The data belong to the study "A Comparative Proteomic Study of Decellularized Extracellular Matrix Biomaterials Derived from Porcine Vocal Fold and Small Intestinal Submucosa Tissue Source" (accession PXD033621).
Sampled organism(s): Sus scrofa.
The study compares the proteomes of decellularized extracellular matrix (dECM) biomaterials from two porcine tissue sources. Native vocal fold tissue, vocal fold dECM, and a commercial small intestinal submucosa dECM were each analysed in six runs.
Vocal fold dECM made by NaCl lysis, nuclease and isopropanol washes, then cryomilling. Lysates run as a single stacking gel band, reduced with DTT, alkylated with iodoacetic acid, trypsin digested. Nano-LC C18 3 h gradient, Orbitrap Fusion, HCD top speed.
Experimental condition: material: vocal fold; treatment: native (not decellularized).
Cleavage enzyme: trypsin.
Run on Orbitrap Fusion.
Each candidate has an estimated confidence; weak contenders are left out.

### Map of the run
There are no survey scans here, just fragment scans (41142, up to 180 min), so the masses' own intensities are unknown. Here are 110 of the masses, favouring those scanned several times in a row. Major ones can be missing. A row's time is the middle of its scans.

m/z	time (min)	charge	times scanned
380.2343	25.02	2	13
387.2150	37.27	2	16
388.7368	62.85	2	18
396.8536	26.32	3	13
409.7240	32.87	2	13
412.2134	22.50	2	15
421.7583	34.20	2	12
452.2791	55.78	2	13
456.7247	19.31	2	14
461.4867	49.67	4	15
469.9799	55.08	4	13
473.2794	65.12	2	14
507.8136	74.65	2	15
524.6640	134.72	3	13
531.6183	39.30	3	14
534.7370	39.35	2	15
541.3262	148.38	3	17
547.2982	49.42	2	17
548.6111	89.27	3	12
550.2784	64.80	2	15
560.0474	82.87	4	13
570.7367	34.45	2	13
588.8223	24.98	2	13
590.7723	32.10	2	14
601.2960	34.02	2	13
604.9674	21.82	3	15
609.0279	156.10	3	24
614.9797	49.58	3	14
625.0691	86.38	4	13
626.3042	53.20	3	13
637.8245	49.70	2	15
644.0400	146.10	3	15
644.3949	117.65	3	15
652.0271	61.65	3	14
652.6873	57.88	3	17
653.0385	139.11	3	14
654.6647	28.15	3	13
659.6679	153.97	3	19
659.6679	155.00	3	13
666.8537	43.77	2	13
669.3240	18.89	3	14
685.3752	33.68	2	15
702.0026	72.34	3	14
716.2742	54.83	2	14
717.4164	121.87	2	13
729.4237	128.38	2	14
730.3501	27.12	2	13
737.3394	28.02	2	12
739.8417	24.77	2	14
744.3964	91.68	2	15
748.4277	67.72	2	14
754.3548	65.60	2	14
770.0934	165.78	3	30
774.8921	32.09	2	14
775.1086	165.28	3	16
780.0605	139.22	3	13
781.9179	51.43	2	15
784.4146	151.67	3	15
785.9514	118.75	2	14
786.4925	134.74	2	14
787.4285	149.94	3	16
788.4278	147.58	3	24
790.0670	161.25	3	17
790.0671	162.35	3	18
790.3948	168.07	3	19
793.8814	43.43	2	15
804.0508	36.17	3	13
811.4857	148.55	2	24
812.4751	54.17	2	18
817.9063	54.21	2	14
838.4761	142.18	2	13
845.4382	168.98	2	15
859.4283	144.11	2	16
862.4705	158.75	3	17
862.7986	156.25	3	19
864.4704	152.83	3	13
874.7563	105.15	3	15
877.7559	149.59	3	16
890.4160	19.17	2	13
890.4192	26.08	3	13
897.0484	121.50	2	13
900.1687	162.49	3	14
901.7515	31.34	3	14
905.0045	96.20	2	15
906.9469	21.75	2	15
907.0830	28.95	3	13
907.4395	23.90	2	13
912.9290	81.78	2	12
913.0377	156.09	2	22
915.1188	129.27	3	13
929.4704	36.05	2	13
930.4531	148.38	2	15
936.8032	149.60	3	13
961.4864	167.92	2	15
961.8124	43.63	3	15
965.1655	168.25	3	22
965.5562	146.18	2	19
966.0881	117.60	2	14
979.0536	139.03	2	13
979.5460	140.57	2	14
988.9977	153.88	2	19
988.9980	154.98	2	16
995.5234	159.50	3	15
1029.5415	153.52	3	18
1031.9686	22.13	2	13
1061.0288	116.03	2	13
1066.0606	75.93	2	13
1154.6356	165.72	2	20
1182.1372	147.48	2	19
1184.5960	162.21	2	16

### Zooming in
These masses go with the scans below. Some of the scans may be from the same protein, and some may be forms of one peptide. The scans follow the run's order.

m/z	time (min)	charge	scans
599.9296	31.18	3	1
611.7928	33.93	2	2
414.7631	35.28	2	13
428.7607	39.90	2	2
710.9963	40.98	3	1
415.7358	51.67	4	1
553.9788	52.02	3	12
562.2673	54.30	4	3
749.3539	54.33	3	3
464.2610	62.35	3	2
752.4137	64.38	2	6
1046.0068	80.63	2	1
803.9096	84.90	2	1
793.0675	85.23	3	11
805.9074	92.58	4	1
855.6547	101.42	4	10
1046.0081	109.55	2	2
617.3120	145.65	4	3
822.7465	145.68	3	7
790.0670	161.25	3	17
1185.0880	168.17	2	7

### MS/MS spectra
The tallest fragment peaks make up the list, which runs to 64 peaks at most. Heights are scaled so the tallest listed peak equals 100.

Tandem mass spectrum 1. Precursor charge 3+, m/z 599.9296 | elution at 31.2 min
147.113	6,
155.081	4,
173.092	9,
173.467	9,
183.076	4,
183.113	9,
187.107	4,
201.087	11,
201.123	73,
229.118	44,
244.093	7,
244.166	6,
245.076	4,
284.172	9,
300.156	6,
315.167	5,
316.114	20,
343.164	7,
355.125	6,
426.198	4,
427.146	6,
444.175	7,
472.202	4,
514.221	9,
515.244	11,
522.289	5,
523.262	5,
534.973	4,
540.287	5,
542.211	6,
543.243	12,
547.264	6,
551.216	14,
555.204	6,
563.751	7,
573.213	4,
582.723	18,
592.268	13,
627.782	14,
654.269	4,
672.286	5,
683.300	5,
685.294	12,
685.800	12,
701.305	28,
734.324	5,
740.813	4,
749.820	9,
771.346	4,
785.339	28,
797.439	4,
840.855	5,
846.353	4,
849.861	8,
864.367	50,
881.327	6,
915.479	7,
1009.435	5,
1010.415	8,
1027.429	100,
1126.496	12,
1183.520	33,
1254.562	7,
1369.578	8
Call: VEAEDAGVYYC(cm)QQHK
Confidence: very strong, 99%
Protein: a variant or close relative of Ig-like domain-containing protein (A0A4X1W4H6)
Ions assigned: 147.113 y1, 173.092 int(EA-CO), 183.076 int(EA-H2O), 201.087 int(EA), 201.123 a2, 229.118 b2, 244.093 int(DAG), 245.076 int(ED), 284.172 y2, 300.156 b3, 316.114 int(AED), 343.164 int(DAGV), 514.221 y7++, 523.262 y4-NH3, 540.287 y4, 563.751 y8++, 592.268 y9++, 627.782 y10++, 654.269 b7-H2O, 672.286 b7, 685.294 y11++, 685.800 y11++ isotope, 701.305 y5, 740.813 y12-H2O++, 749.820 y12++, 771.346 b8, 785.339 y13++, 840.855 y14-H2O++, 849.861 y14++, 864.367 y6, 1010.415 y7-NH3, 1027.429 y7, 1126.496 y8, 1183.520 y9, 1254.562 y10, 1369.578 y11

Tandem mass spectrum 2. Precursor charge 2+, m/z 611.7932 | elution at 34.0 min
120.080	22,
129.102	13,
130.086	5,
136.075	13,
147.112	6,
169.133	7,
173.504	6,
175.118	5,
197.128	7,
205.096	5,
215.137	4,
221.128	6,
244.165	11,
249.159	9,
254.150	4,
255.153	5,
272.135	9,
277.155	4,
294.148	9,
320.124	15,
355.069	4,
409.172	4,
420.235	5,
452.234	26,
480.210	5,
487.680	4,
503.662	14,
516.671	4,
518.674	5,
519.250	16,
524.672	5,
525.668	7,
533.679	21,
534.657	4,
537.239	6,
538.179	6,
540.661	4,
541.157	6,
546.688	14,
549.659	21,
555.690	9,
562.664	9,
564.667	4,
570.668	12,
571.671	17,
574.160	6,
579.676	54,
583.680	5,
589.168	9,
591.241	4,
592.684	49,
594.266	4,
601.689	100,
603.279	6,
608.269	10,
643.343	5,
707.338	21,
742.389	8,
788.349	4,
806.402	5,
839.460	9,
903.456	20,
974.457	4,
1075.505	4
Call: FGDPVVQADM(ox)K
Confidence: very strong, 99%
Protein: Heat shock 70 kDa protein 1B (HSPA1B, Q6S4N2)
Ions assigned: 120.080 immonium F, 129.102 y1-H2O, 130.086 y1-NH3, 147.112 y1, 205.096 b2, 294.148 y2, 320.124 b3, 409.172 y3, 420.235 y8-CH4SO++, 452.234 y8++, 480.210 y4, 591.241 y5-NH3, 603.279 prec-NH3++, 608.269 y5, 643.343 y6-CH4SO, 707.338 y6, 806.402 y7, 839.460 y8-CH4SO, 903.456 y8, 1075.505 y10

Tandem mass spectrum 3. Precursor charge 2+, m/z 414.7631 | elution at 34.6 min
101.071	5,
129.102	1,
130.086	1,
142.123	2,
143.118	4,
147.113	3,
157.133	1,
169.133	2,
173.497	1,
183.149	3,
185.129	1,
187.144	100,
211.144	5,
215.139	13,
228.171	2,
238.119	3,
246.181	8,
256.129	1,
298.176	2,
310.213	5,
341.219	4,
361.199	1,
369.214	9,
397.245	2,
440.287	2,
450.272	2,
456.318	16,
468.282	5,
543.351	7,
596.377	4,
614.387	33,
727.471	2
Call: TLASPLVK
Confidence: very strong, 99%
Protein: Ig-like domain-containing protein (A0A4X1W4H6)
Ions assigned: 129.102 y1-H2O, 130.086 y1-NH3, 147.113 y1, 157.133 int(LA-CO), 183.149 int(PL-CO), 185.129 int(LA), 187.144 a2, 211.144 int(PL), 215.139 b2, 228.171 y2-H2O, 238.119 int(ASP-H2O), 246.181 y2, 256.129 int(ASP), 298.176 int(SPL), 310.213 int(PLV), 369.214 int(LASP), 397.245 int(SPLV), 456.318 y4, 543.351 y5, 596.377 y6-H2O, 614.387 y6, 727.471 y7

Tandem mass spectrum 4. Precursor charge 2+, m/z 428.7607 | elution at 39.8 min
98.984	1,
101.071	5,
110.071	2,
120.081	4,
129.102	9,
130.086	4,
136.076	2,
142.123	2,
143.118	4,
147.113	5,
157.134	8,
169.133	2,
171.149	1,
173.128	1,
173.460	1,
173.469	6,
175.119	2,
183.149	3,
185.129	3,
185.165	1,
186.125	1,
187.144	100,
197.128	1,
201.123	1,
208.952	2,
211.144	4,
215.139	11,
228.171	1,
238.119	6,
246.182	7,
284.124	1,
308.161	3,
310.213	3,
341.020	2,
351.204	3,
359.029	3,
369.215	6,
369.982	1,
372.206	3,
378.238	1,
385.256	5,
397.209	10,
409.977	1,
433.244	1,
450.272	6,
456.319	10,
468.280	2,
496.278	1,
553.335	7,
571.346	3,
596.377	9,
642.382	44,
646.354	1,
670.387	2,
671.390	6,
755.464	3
Against scan 3, the neutral mass is about 28.00 Da heavier. Shared peaks include that scan's b2, y1, y2 and y4. Moved by the same mass: scan 3's y5 to 571.346, y6 to 642.382, y7 to 755.464.
Call: TLAS(fo)PLVK
Confidence: strong, 90%
Protein: Ig-like domain-containing protein (A0A4X1W4H6)
Ions assigned: 129.102 y1-H2O, 130.086 y1-NH3, 147.113 y1, 157.134 int(LA-CO), 183.149 int(PL-CO), 185.129 int(LA), 187.144 a2, 197.128 b2-H2O, 211.144 int(PL), 215.139 b2, 228.171 y2-H2O, 246.182 y2, 284.124 int(AS(fo)P), 310.213 int(PLV), 378.238 y7++, 397.209 int(LAS(fo)P), 456.319 y4, 553.335 y5-H2O, 571.346 y5, 642.382 y6, 755.464 y7

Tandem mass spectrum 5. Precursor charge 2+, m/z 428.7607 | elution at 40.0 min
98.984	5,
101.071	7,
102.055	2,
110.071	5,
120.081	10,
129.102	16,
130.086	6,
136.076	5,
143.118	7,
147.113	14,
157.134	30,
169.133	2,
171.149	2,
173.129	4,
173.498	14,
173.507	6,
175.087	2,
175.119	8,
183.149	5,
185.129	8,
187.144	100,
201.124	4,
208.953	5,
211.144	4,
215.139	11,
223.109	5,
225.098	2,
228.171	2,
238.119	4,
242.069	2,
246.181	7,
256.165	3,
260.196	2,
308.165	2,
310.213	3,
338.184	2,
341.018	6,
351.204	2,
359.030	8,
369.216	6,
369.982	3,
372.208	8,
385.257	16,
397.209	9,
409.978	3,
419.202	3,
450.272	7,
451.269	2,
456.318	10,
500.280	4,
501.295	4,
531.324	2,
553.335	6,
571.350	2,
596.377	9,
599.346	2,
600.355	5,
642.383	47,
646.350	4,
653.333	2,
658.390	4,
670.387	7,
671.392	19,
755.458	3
The same precursor as scan 4 and at about the same time. Recurring here: scan 4's b2, y1, y2, y4, y5 and y6.
Call: TLAS(fo)PLVK
Confidence: strong, 90%
Protein: Ig-like domain-containing protein (A0A4X1W4H6)
Ions assigned: 129.102 y1-H2O, 130.086 y1-NH3, 147.113 y1, 187.144 a2, 215.139 b2, 228.171 y2-H2O, 246.181 y2, 310.213 int(PLV), 397.209 int(LAS(fo)P), 456.318 y4, 553.335 y5-H2O, 571.350 y5, 642.383 y6

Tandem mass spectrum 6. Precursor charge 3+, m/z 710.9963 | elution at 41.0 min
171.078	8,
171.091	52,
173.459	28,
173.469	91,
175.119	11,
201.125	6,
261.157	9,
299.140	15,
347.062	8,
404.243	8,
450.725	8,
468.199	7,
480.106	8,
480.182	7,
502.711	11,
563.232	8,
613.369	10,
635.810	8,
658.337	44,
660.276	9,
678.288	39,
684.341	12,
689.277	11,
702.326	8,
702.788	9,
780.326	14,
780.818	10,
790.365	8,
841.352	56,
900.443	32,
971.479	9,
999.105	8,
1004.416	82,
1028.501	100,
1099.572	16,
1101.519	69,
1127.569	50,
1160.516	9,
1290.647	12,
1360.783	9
Call: ISRVEAEDAGVYYC(cm)QQNK
Confidence: strong, 90%
Protein: Ig-like domain-containing protein (A0A4X1W4H6)
Ions assigned: 201.125 b2, 261.157 y2, 450.725 b8++, 502.711 y7++, 678.288 y5, 841.352 y6, 900.443 b8, 971.479 b9, 1004.416 y7, 1028.501 b10, 1099.572 a11, 1127.569 b11, 1160.516 y9

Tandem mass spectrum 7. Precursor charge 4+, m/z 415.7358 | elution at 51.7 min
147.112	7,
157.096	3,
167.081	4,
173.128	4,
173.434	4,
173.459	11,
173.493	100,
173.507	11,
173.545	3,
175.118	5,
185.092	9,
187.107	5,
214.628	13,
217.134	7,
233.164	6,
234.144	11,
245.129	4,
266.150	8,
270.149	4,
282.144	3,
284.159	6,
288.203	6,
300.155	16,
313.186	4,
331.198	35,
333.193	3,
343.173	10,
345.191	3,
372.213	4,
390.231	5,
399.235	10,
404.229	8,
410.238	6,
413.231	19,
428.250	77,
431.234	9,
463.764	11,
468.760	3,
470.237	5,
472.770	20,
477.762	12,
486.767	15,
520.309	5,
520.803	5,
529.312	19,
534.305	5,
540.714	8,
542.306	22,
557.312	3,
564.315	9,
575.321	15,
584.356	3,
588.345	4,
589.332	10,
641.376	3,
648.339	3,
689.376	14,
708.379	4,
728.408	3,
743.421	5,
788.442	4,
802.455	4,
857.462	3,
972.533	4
Call: RADAKPSVFIFPPSK
Confidence: very strong, 99%
Protein: Ig-like domain-containing protein (A0A4X1W4H6)
Ions assigned: 147.112 y1, 157.096 y3-H2O++, 167.081 int(PS-H2O), 185.092 int(PS), 187.107 int(SV), 214.628 y4++, 217.134 int(FP-CO), 234.144 y2, 245.129 int(FP), 266.150 int(PSV-H2O), 282.144 int(PPS), 284.159 int(PSV), 313.186 y3-H2O, 331.198 y3, 343.173 b3, 404.229 b8-H2O++, 410.238 y4-H2O, 413.231 b8++, 428.250 y4, 477.762 b9-H2O++, 486.767 b9++, 534.305 b10-H2O++, 542.306 b5, 557.312 y5-H2O, 575.321 y5, 708.379 b7-H2O, 972.533 b9

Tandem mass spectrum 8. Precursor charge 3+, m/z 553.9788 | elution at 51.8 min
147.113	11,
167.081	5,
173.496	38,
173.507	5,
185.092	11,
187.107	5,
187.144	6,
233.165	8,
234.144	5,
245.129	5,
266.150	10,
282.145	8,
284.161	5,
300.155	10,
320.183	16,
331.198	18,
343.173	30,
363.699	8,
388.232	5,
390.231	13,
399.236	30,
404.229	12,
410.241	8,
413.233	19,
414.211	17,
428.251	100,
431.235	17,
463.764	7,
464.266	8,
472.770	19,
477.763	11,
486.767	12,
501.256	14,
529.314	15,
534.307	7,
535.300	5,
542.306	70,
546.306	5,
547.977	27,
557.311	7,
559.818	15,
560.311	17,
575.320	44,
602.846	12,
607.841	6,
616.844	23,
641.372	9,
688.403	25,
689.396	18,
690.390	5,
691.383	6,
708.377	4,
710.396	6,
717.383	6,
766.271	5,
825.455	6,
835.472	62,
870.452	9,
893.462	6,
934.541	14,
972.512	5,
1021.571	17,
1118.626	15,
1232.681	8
The same neutral mass as scan 7, in a different charge state and at about the same time. Shared peaks include that scan's b5, b8++, b9++, y1, y2, y3, y4 and y5.
Call: RADAKPSVFIFPPSK
Confidence: very strong, 99%
Protein: Ig-like domain-containing protein (A0A4X1W4H6)
Ions assigned: 147.113 y1, 167.081 int(PS-H2O), 185.092 int(PS), 187.107 int(SV), 234.144 y2, 245.129 int(FP), 266.150 int(PSV-H2O), 282.145 int(PPS), 284.161 int(PSV), 320.183 b6++, 331.198 y3, 343.173 b3, 363.699 b7++, 404.229 b8-H2O++, 410.241 y4-H2O, 413.233 b8++, 414.211 b4, 428.251 y4, 477.763 b9-H2O++, 486.767 b9++, 534.307 b10-H2O++, 542.306 b5, 547.977 prec-H2O+++, 557.311 y5-H2O, 559.818 y10++, 575.320 y5, 607.841 b11-H2O++, 616.844 b11++, 688.403 y6, 691.383 int(PSVFIF), 708.377 b7-H2O, 825.455 b8, 835.472 y7, 934.541 y8, 1021.571 y9, 1118.626 y10, 1232.681 b11

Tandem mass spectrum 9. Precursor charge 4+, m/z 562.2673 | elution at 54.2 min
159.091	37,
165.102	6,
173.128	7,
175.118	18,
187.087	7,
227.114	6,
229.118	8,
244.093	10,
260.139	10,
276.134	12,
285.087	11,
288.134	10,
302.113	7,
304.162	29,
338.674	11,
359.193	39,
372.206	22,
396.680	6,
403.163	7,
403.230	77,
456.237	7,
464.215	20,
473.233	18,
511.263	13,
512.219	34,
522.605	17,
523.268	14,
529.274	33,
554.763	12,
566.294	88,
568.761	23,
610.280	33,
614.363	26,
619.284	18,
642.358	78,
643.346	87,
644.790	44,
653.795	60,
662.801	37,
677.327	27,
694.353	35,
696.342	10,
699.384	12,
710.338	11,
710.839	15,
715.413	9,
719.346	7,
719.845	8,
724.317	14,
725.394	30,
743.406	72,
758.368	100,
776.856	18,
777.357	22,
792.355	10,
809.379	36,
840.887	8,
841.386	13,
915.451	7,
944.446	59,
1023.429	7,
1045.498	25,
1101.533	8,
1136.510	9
Call: FQSSHHPSDITSLDQYVER
Confidence: very strong, 99%
Protein: Endoplasmin (HSP90B1, Q29092)
Ions assigned: 175.118 y1, 229.118 int(DI), 244.093 int(DQ), 276.134 b2, 304.162 y2, 338.674 y5-H2O++, 396.680 y6-NH3++, 403.230 y3, 512.219 b9++, 566.294 y4, 568.761 b10++, 610.280 b11-H2O++, 619.284 b11++, 653.795 b12-H2O++, 662.801 b12++, 677.327 y5-NH3, 694.353 y5, 710.338 b13-H2O++, 710.839 b13-H2O++ isotope, 719.346 b13++, 719.845 b13++ isotope, 724.317 b6, 776.856 b14++, 777.357 b14++ isotope, 792.355 y6-NH3, 809.379 y6, 840.887 b15++, 841.386 b15++ isotope, 1023.429 b9, 1136.510 b10
Probable co-eluting peptide: SRPTSITWDGLNPDK, 3+, precursor 562.95. Ions: 359.193 y3, 473.233 y4, 529.274 b5, 642.358 b6, 643.346 y6, 743.406 b7, 758.368 y7, 944.446 y8, 1045.498 y9, 1101.533 b10

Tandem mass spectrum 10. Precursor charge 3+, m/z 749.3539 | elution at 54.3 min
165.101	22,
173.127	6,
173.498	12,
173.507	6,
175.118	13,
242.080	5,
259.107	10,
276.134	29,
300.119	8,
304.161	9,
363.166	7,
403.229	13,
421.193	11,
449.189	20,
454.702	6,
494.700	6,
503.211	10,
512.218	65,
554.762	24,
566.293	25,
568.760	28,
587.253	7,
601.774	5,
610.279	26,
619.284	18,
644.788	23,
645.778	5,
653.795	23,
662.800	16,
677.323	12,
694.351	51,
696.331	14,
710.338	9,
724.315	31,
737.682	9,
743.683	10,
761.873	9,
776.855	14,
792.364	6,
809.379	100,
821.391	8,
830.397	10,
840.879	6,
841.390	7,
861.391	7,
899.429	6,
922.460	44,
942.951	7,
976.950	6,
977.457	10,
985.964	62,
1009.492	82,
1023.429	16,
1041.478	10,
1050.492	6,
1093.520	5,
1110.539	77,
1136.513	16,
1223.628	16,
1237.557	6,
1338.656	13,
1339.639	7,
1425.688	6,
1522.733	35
The same neutral mass as scan 9, at another charge and at about the same time. Recurring here: scan 9's b14++, b15++, y1, y2, y3, y4, y5 and y6.
Call: FQSSHHPSDITSLDQYVER
Confidence: very strong, 99%
Protein: Endoplasmin (HSP90B1, Q29092)
Ions assigned: 175.118 y1, 259.107 b2-NH3, 276.134 b2, 300.119 int(PSD), 304.161 y2, 363.166 b3, 403.229 y3, 449.189 int(SSHH), 454.702 b8++, 503.211 b9-H2O++, 512.218 b9++, 566.293 y4, 568.760 b10++, 587.253 b5, 610.279 b11-H2O++, 619.284 b11++, 653.795 b12-H2O++, 662.800 b12++, 677.323 y5-NH3, 694.351 y5, 710.338 b13-H2O++, 724.315 b6, 743.683 prec-NH3+++, 761.873 y13++, 776.855 b14++, 809.379 y6, 821.391 y14-H2O++, 830.397 y14++, 840.879 b15++, 922.460 y7, 976.950 y17-H2O++, 977.457 y17-NH3++, 985.964 y17++, 1009.492 y8, 1023.429 b9, 1041.478 y18-NH3++, 1093.520 y9-NH3, 1110.539 y9, 1136.513 b10, 1223.628 y10, 1237.557 b11, 1338.656 y11, 1425.688 y12, 1522.733 y13

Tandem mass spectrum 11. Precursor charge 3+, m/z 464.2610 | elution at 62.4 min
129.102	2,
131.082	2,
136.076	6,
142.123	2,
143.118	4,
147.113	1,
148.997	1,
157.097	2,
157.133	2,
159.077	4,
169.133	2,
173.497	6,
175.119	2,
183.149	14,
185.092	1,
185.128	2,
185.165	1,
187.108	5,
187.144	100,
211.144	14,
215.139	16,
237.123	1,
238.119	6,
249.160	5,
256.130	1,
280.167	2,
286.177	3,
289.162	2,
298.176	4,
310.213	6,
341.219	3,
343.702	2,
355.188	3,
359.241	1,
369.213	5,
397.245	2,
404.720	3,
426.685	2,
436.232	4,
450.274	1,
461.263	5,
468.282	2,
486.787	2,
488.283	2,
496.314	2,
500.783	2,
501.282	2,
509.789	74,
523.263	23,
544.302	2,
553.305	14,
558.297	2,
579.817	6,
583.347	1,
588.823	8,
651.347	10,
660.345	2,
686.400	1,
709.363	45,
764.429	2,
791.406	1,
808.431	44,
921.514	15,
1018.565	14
Against scan 3, this peptide measures about 562.25 Da heavier. Recurring here: that scan's b2. Shifted by that mass: scan 3's y1 to 709.363 (y5 here), y2 to 808.431 (y6 here), y4 to 1018.565 (y8 here).
Call: TLASPLVK(cm)SFNR
Confidence: moderate, 75%
Could also be: something unlisted (very weak, 25%)
Protein: Ig-like domain-containing protein (A0A4X1W4H6), if the peptide is right
Ions assigned: 131.082 int(AS-CO), 157.097 int(SP-CO), 157.133 int(LA-CO), 159.077 int(AS), 175.119 y1, 183.149 int(PL-CO), 185.092 int(SP), 185.128 int(LA), 187.144 a2, 211.144 int(PL), 215.139 b2, 238.119 int(ASP-H2O), 256.130 int(ASP), 280.167 int(SPL-H2O), 286.177 b3, 289.162 y2, 298.176 int(SPL), 310.213 int(PLV), 355.188 y5++, 369.213 int(LASP), 397.245 int(SPLV), 404.720 y6++, 436.232 y3, 461.263 y7++, 496.314 int(PLVK(cm)), 500.783 y8-H2O++, 501.282 y8-H2O++ isotope, 509.789 y8++, 523.263 y4, 544.302 y9-H2O++, 553.305 y9++, 579.817 y10-H2O++, 583.347 b6, 588.823 y10++, 709.363 y5, 791.406 y6-NH3, 808.431 y6, 921.514 y7, 1018.565 y8

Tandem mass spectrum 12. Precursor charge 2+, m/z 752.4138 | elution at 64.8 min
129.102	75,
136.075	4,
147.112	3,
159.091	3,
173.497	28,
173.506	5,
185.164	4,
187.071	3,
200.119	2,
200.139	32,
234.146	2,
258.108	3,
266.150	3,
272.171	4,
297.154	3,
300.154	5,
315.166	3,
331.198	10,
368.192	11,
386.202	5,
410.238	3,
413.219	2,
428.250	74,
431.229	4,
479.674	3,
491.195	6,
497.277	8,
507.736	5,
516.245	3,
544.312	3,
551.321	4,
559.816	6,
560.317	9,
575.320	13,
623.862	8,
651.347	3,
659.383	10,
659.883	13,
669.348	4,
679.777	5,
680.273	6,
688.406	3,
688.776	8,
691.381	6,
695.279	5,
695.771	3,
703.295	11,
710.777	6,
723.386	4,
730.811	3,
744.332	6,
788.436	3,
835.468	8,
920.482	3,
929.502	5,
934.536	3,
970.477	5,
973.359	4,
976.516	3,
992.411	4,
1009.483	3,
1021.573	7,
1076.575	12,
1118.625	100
Against scan 7, the neutral mass is about 156.10 Da lighter. Shared peaks include scan 7's y1, y2, y3, y4 and y5. Moved by the same mass: that scan's b3 to 187.071 (b2 here), b5 to 386.202 (b4 here).
Call: ADAKPSVFIFPPSK
Confidence: very strong, 99%
Protein: Ig-like domain-containing protein (A0A4X1W4H6)
Ions assigned: 129.102 y1-H2O, 147.112 y1, 187.071 b2, 200.139 int(AK), 234.146 y2, 258.108 b3, 315.166 int(DAK), 331.198 y3, 368.192 b4-H2O, 386.202 b4, 410.238 y4-H2O, 428.250 y4, 431.229 int(PSVF), 544.312 int(PSVFI), 559.816 y10++, 575.320 y5, 623.862 y11++, 651.347 b7-H2O, 659.383 y12++, 659.883 y12++ isotope, 669.348 b7, 688.406 y6, 691.381 int(PSVFIF), 835.468 y7, 929.502 b9, 934.536 y8, 1021.573 y9, 1076.575 b10, 1118.625 y10

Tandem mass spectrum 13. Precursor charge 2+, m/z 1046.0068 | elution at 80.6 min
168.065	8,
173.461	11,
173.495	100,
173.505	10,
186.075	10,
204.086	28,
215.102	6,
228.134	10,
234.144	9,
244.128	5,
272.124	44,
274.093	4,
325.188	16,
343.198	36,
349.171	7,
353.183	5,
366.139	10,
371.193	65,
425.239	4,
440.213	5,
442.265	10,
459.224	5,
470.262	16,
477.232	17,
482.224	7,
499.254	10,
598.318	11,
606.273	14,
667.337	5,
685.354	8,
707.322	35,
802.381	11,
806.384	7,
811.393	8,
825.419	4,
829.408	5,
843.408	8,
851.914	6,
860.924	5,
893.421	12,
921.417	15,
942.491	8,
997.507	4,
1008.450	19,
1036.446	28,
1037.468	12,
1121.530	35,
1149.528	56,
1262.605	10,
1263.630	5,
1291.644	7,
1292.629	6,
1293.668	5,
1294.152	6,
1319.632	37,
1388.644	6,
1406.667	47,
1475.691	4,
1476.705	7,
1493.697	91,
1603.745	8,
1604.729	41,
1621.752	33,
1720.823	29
Call: VDGVVQSSGILDS(fo)VTEQDSK
Confidence: strong, 85%
Could also be: something unlisted (very weak, 15%)
Protein: Ig-like domain-containing protein (A0A4X1W4H6)
Ions assigned: 215.102 b2, 228.134 int(VQ), 234.144 y2, 244.128 a3, 272.124 b3, 343.198 a4, 349.171 y3, 353.183 b4-H2O, 371.193 b4, 442.265 a5, 459.224 y4-H2O, 470.262 b5, 477.232 y4, 598.318 b6, 606.273 y5, 667.337 b7-H2O, 685.354 b7, 707.322 y6, 802.381 y15-H2O++, 806.384 y7, 811.393 y15++, 829.408 b9, 851.914 y16-H2O++, 860.924 y16++, 921.417 y8, 942.491 b10, 1036.446 y9, 1149.528 y10, 1262.605 y11, 1319.632 y12, 1388.644 y13-H2O, 1406.667 y13, 1475.691 y14-H2O, 1476.705 y14-H2O isotope, 1493.697 y14, 1603.745 y15-H2O, 1604.729 y15-NH3, 1621.752 y15, 1720.823 y16

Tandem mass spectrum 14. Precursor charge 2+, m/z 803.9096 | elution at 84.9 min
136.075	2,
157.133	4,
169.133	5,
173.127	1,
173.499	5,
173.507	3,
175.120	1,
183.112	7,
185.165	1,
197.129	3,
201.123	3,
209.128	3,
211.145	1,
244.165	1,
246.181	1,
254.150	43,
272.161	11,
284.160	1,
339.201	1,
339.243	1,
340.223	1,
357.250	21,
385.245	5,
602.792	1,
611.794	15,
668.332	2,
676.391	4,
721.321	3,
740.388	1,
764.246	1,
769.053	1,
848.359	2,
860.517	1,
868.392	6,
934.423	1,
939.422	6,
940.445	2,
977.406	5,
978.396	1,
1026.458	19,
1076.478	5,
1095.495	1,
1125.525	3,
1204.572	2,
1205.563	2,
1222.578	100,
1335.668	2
Call: LSAIPVSAFC(cm)NAEVK
Confidence: very strong, 99%
Protein: Kynurenine--oxoglutarate transaminase 3 (KYAT3, A0A8D1N135)
Ions assigned: 169.133 int(PV-CO), 173.127 a2, 183.112 b2-H2O, 197.129 int(PV), 201.123 b2, 211.145 int(IP), 244.165 a3, 246.181 y2, 254.150 b3-H2O, 272.161 b3, 284.160 int(PVS), 357.250 a4, 385.245 b4, 602.792 y11-H2O++, 611.794 y11++, 668.332 y12++, 721.321 y6, 868.392 y7, 939.422 y8, 1026.458 y9, 1125.525 y10, 1204.572 y11-H2O, 1205.563 y11-NH3, 1222.578 y11, 1335.668 y12

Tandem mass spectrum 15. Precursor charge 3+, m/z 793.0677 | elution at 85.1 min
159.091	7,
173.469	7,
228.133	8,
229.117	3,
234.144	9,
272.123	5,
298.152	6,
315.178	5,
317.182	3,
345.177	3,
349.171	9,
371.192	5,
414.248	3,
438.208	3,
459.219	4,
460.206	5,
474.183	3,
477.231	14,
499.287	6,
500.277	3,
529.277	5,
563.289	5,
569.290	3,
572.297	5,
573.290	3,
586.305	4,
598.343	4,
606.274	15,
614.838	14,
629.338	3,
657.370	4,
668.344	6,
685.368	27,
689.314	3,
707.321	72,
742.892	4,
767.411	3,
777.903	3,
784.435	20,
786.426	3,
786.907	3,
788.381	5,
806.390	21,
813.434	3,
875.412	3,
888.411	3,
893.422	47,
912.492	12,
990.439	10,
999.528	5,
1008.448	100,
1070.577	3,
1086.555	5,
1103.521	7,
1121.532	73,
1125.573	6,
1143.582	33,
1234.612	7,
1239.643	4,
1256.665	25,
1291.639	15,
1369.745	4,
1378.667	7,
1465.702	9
Compared with scan 13, this peptide measures about 286.18 Da heavier. Shared peaks include scan 13's y2, y3, y4, y5, y6 and y7.
Call: WKVDGVVQSSGILDSVTEQDSK
Confidence: very strong, 99%
Protein: Ig-like domain-containing protein (A0A4X1W4H6)
Ions assigned: 159.091 immonium W, 228.133 int(VQ), 229.117 int(LD), 234.144 y2, 272.123 int(VDG), 298.152 b2-NH3, 315.178 b2, 345.177 int(SSGI), 349.171 y3, 371.192 int(VDGV), 414.248 b3, 438.208 y8-H2O++, 459.219 y4-H2O, 460.206 y4-NH3, 474.183 int(TEQD), 477.231 y4, 529.277 b4, 563.289 b11-H2O++, 572.297 b11++, 586.305 b5, 606.274 y5, 657.370 a6, 668.344 b6-NH3, 685.368 b6, 689.314 y6-H2O, 707.321 y6, 742.892 b14++, 767.411 b7-NH3, 784.435 b7, 788.381 y7-H2O, 806.390 y7, 875.412 y8-H2O, 893.422 y8, 912.492 b8, 990.439 y9-H2O, 999.528 b9, 1008.448 y9, 1086.555 b10, 1103.521 y10-H2O, 1121.532 y10, 1125.573 b11-H2O, 1143.582 b11, 1234.612 y11, 1239.643 b12-NH3, 1256.665 b12, 1291.639 y12, 1369.745 b13, 1378.667 y13, 1465.702 y14

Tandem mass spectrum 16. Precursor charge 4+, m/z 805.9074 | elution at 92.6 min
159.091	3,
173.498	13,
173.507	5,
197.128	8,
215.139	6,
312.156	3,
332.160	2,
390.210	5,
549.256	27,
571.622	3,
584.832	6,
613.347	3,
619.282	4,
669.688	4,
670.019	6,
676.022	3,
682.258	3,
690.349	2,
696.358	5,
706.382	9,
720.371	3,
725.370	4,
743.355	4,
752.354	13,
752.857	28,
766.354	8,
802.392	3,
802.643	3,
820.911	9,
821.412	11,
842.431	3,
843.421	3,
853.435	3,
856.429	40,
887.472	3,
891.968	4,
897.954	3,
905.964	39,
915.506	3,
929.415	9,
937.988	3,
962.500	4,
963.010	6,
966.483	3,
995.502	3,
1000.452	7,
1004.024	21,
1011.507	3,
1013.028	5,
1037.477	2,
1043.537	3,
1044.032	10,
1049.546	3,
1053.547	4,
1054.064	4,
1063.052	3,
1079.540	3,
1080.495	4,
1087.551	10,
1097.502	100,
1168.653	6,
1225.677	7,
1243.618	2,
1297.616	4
Call: MKEIAEAYLGHPVSNAVITVPAYFNDSQR
Confidence: very strong, 99%
Protein: Heat shock 70 kDa protein 1B (HSPA1B, Q6S4N2)
Ions assigned: 197.128 int(PV), 215.139 int(IT), 332.160 int(PAY), 390.210 y3, 549.256 y9++, 619.282 y5, 720.371 b13++, 766.354 y6, 820.911 b15++, 821.412 b15++ isotope, 856.429 b16++, 905.964 b17++, 929.415 y7, 962.500 b18++, 963.010 b18++ isotope, 1000.452 y8, 1004.024 b19-H2O++, 1013.028 b19++, 1049.546 b9, 1097.502 y9, 1243.618 b11, 1297.616 y11

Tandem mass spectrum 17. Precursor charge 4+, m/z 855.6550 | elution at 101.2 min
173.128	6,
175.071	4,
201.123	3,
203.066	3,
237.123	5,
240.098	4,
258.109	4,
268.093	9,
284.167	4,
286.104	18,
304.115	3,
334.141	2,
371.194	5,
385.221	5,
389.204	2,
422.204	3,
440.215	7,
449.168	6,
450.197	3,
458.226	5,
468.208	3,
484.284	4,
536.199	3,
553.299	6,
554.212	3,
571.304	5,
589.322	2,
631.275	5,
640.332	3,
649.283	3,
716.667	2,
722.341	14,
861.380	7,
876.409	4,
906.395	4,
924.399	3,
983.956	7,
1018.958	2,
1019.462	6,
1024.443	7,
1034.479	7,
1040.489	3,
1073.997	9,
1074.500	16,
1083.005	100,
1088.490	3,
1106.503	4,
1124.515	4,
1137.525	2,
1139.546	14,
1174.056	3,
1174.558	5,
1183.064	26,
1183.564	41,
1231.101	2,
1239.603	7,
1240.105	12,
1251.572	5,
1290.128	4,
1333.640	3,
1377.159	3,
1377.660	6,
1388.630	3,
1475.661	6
Call: DSTYSLSSTLSLPTSQYLSHNLYSC(cm)EVTHK
Confidence: very strong, 99%
Protein: Ig-like domain-containing protein (A0A4X1W4H6)
Ions assigned: 173.128 int(SL-CO), 175.071 a2, 201.123 int(SL), 203.066 b2, 286.104 b3-H2O, 304.115 b3, 385.221 y3, 389.204 int(LSST), 449.168 b4-H2O, 484.284 y4, 536.199 b5-H2O, 554.212 b5, 649.283 b6-H2O, 722.341 y18+++, 861.380 y7, 876.409 y14++, 924.399 b9-H2O, 983.956 y16++, 1024.443 y8, 1034.479 y17++, 1073.997 y18-H2O++, 1074.500 y18-NH3++, 1083.005 y18++, 1124.515 b11-H2O, 1137.525 y9, 1139.546 y19++, 1174.056 y20-H2O++, 1174.558 y20-NH3++, 1183.064 y20++, 1183.564 y20++ isotope, 1231.101 y21-NH3++, 1239.603 y21++, 1240.105 y21++ isotope, 1251.572 y10, 1290.128 y22++, 1333.640 y23++, 1377.159 y24++, 1377.660 y24++ isotope, 1388.630 y11, 1475.661 y12

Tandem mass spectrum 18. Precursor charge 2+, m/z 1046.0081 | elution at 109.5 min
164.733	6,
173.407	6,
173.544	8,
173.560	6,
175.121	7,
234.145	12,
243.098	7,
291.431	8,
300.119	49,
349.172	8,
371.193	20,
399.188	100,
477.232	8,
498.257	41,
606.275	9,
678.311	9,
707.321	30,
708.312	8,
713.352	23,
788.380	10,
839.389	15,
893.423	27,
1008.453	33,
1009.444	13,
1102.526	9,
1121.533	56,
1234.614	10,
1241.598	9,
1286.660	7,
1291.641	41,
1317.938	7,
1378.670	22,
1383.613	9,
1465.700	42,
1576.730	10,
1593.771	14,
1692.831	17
Same precursor as scan 13, but 29 min later. A modification may sit on another residue here, which would move the fragments between the two sites. Recurring here: scan 13's y2, y3, y4, y5 and y6.
Call: (fo)-VDGVVQSSGILDSVTEQDSK
Confidence: strong, 90%
Protein: Ig-like domain-containing protein (A0A4X1W4H6)
Ions assigned: 234.145 y2, 243.098 b2, 300.119 b3, 349.172 y3, 371.193 a4, 399.188 b4, 477.232 y4, 498.257 b5, 606.275 y5, 707.321 y6, 713.352 b7, 788.380 y7-H2O, 839.389 b9-H2O, 893.423 y8, 1008.453 y9, 1121.533 y10, 1234.614 y11, 1291.641 y12, 1378.670 y13, 1465.700 y14, 1576.730 y15-NH3, 1593.771 y15, 1692.831 y16

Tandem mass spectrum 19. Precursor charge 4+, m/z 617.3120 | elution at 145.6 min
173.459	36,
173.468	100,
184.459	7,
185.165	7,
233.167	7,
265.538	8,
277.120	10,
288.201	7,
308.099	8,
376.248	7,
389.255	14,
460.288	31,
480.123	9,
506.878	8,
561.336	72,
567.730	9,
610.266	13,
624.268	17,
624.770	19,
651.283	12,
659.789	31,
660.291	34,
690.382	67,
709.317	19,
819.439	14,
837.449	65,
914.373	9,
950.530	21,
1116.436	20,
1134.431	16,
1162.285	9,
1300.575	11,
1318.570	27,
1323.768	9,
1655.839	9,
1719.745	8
Call: EDEDDKTVSDLAVVLFETATLR
Confidence: very strong, 99%
Protein: Endoplasmin (HSP90B1, Q29092)
Ions assigned: 277.120 int(FE), 288.201 y2, 389.255 y3, 460.288 y4, 561.336 y5, 567.730 b10++, 624.268 b11++, 624.770 b11++ isotope, 651.283 b12-NH3++, 659.789 b12++, 660.291 b12++ isotope, 690.382 y6, 709.317 b13++, 819.439 y7-H2O, 837.449 y7, 914.373 b8-H2O, 950.530 y8, 1116.436 b10-H2O, 1134.431 b10, 1300.575 b12-H2O, 1318.570 b12

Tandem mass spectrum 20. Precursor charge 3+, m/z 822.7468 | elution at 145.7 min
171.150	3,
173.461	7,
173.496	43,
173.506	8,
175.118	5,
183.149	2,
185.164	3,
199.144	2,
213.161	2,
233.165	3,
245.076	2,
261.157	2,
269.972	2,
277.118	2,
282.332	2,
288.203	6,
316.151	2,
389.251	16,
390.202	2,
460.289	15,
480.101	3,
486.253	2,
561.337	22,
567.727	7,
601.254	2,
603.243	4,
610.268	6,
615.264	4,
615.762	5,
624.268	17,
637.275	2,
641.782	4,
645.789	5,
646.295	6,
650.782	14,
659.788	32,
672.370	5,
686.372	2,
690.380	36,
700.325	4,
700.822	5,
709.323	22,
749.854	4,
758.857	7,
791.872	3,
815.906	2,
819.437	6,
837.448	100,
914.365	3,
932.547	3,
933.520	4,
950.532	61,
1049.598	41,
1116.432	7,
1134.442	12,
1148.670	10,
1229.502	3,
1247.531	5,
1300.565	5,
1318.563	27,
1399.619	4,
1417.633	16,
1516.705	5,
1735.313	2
Same neutral mass as scan 19, at another charge and at about the same time. Shared peaks include that scan's b13++, y2, y3, y4, y5, y6, y7 and y8.
Call: EDEDDKTVSDLAVVLFETATLR
Confidence: very strong, 99%
Protein: Endoplasmin (HSP90B1, Q29092)
Ions assigned: 171.150 int(VV-CO), 175.118 y1, 185.164 int(VL-CO), 199.144 int(VV), 213.161 int(VL), 245.076 b2, 277.118 int(FE), 288.203 y2, 316.151 int(SDL), 389.251 y3, 390.202 int(LFE), 460.289 y4, 561.337 y5, 567.727 b10++, 615.264 b11-H2O++, 615.762 b11-H2O++ isotope, 624.268 b11++, 650.782 b12-H2O++, 659.788 b12++, 672.370 y6-H2O, 690.380 y6, 709.323 b13++, 749.854 b14-H2O++, 758.857 b14++, 819.437 y7-H2O, 837.448 y7, 950.532 y8, 1049.598 y9, 1116.432 b10-H2O, 1134.442 b10, 1148.670 y10, 1247.531 b11, 1300.565 b12-H2O, 1318.563 b12, 1399.619 b13-H2O, 1417.633 b13, 1516.705 b14

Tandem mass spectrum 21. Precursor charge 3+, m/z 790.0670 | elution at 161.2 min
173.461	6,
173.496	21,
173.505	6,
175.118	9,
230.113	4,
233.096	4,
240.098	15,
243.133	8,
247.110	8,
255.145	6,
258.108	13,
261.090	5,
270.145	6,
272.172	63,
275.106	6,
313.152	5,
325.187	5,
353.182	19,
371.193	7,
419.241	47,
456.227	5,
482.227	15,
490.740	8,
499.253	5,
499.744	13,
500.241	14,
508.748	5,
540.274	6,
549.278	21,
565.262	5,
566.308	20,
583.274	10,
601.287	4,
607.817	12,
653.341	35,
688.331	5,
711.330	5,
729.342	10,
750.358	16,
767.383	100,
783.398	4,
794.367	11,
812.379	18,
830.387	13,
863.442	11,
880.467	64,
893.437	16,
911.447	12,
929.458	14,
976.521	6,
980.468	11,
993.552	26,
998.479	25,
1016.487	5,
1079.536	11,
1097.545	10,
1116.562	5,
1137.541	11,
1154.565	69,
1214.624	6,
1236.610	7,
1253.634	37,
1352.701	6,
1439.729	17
Call: EQLETQTVSVVC(cm)LLNSFFPR
Confidence: very strong, 99%
Protein: Ig-like domain-containing protein (A0A4X1W4H6)
Ions assigned: 175.118 y1, 230.113 a2, 233.096 int(VC(cm)-CO), 240.098 b2-H2O, 243.133 int(LE), 247.110 int(C(cm)L-CO), 255.145 y2-NH3, 258.108 b2, 261.090 int(VC(cm)), 272.172 y2, 275.106 int(C(cm)L), 353.182 b3-H2O, 371.193 b3, 419.241 y3, 482.227 b4-H2O, 549.278 y4-NH3, 566.308 y4, 583.274 b5-H2O, 601.287 b5, 653.341 y5, 711.330 b6-H2O, 729.342 b6, 750.358 y6-NH3, 767.383 y6, 812.379 b7-H2O, 830.387 b7, 863.442 y7-NH3, 880.467 y7, 911.447 b8-H2O, 929.458 b8, 976.521 y8-NH3, 993.552 y8, 998.479 b9-H2O, 1016.487 b9, 1097.545 b10-H2O, 1137.541 y9-NH3, 1154.565 y9, 1214.624 b11, 1236.610 y10-NH3, 1253.634 y10, 1352.701 y11, 1439.729 y12

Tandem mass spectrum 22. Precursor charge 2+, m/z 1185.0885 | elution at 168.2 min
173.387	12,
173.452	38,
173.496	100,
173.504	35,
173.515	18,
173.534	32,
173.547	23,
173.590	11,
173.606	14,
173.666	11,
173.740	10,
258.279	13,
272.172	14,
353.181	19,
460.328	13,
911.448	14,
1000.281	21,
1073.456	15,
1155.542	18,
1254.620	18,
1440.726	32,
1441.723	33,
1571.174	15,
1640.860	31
Relative to scan 21, this peptide measures about 0.98 Da heavier. Recurring here: scan 21's y2. Moved by the same mass: that scan's y9 to 1155.542, y10 to 1254.620, y12 to 1440.726.
Call: EQLETQTVSVVC(cm)LLN(deam)SFFPR
Confidence: moderate, 80%
Could also be: something unlisted (very weak, 20%)
Protein: Ig-like domain-containing protein (A0A4X1W4H6), if the peptide is right
Ions assigned: 272.172 y2, 353.181 b3-H2O, 911.448 b8-H2O, 1155.542 y9, 1254.620 y10, 1440.726 y12, 1441.723 y12 isotope, 1640.860 y14

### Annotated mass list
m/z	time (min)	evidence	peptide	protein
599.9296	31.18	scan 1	VEAEDAGVYYC(cm)QQHK	a variant or close relative of Ig-like domain-containing protein (A0A4X1W4H6)
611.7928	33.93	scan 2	FGDPVVQADM(ox)K	HSPA1B
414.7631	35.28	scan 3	TLASPLVK	Ig-like domain-containing protein (A0A4X1W4H6)
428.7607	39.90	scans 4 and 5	TLAS(fo)PLVK	Ig-like domain-containing protein (A0A4X1W4H6)
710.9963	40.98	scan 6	ISRVEAEDAGVYYC(cm)QQNK	Ig-like domain-containing protein (A0A4X1W4H6)
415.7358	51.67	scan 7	RADAKPSVFIFPPSK	Ig-like domain-containing protein (A0A4X1W4H6)
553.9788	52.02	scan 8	RADAKPSVFIFPPSK	Ig-like domain-containing protein (A0A4X1W4H6)
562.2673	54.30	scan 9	FQSSHHPSDITSLDQYVER	HSP90B1
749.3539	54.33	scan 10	FQSSHHPSDITSLDQYVER	HSP90B1
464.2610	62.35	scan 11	TLASPLVK(cm)SFNR (uncertain)	Ig-like domain-containing protein (A0A4X1W4H6), if the peptide is right
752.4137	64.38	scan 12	ADAKPSVFIFPPSK	Ig-like domain-containing protein (A0A4X1W4H6)
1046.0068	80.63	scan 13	VDGVVQSSGILDS(fo)VTEQDSK	Ig-like domain-containing protein (A0A4X1W4H6)
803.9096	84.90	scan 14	LSAIPVSAFC(cm)NAEVK	KYAT3
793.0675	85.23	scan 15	WKVDGVVQSSGILDSVTEQDSK	Ig-like domain-containing protein (A0A4X1W4H6)
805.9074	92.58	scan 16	MKEIAEAYLGHPVSNAVITVPAYFNDSQR	HSPA1B
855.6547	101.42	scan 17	DSTYSLSSTLSLPTSQYLSHNLYSC(cm)EVTHK	Ig-like domain-containing protein (A0A4X1W4H6)
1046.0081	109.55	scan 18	(fo)-VDGVVQSSGILDSVTEQDSK	Ig-like domain-containing protein (A0A4X1W4H6)
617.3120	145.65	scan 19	EDEDDKTVSDLAVVLFETATLR	HSP90B1
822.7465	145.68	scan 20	EDEDDKTVSDLAVVLFETATLR	HSP90B1
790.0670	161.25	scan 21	EQLETQTVSVVC(cm)LLNSFFPR	Ig-like domain-containing protein (A0A4X1W4H6)
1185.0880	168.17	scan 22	EQLETQTVSVVC(cm)LLN(deam)SFFPR (uncertain)	Ig-like domain-containing protein (A0A4X1W4H6), if the peptide is right

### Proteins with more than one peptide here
- Scans 1, 3, 4, 5, 6, 7, 8, 12, 13, 15, 17, 18 and 21: 9 peptides of Ig-like domain-containing protein (A0A4X1W4H6) or of its close relatives. Scans 11 and 22 may belong here too.
- Scans 2 and 16: 2 peptides of Heat shock 70 kDa protein 1B (HSPA1B, Q6S4N2). These scans cover residues 78-88 and 127-155 of its 641 residues.
- Scans 9, 10, 19 and 20: 2 peptides of Endoplasmin (HSP90B1, Q29092). These scans cover residues 512-530 and 703-724 of its 804 residues.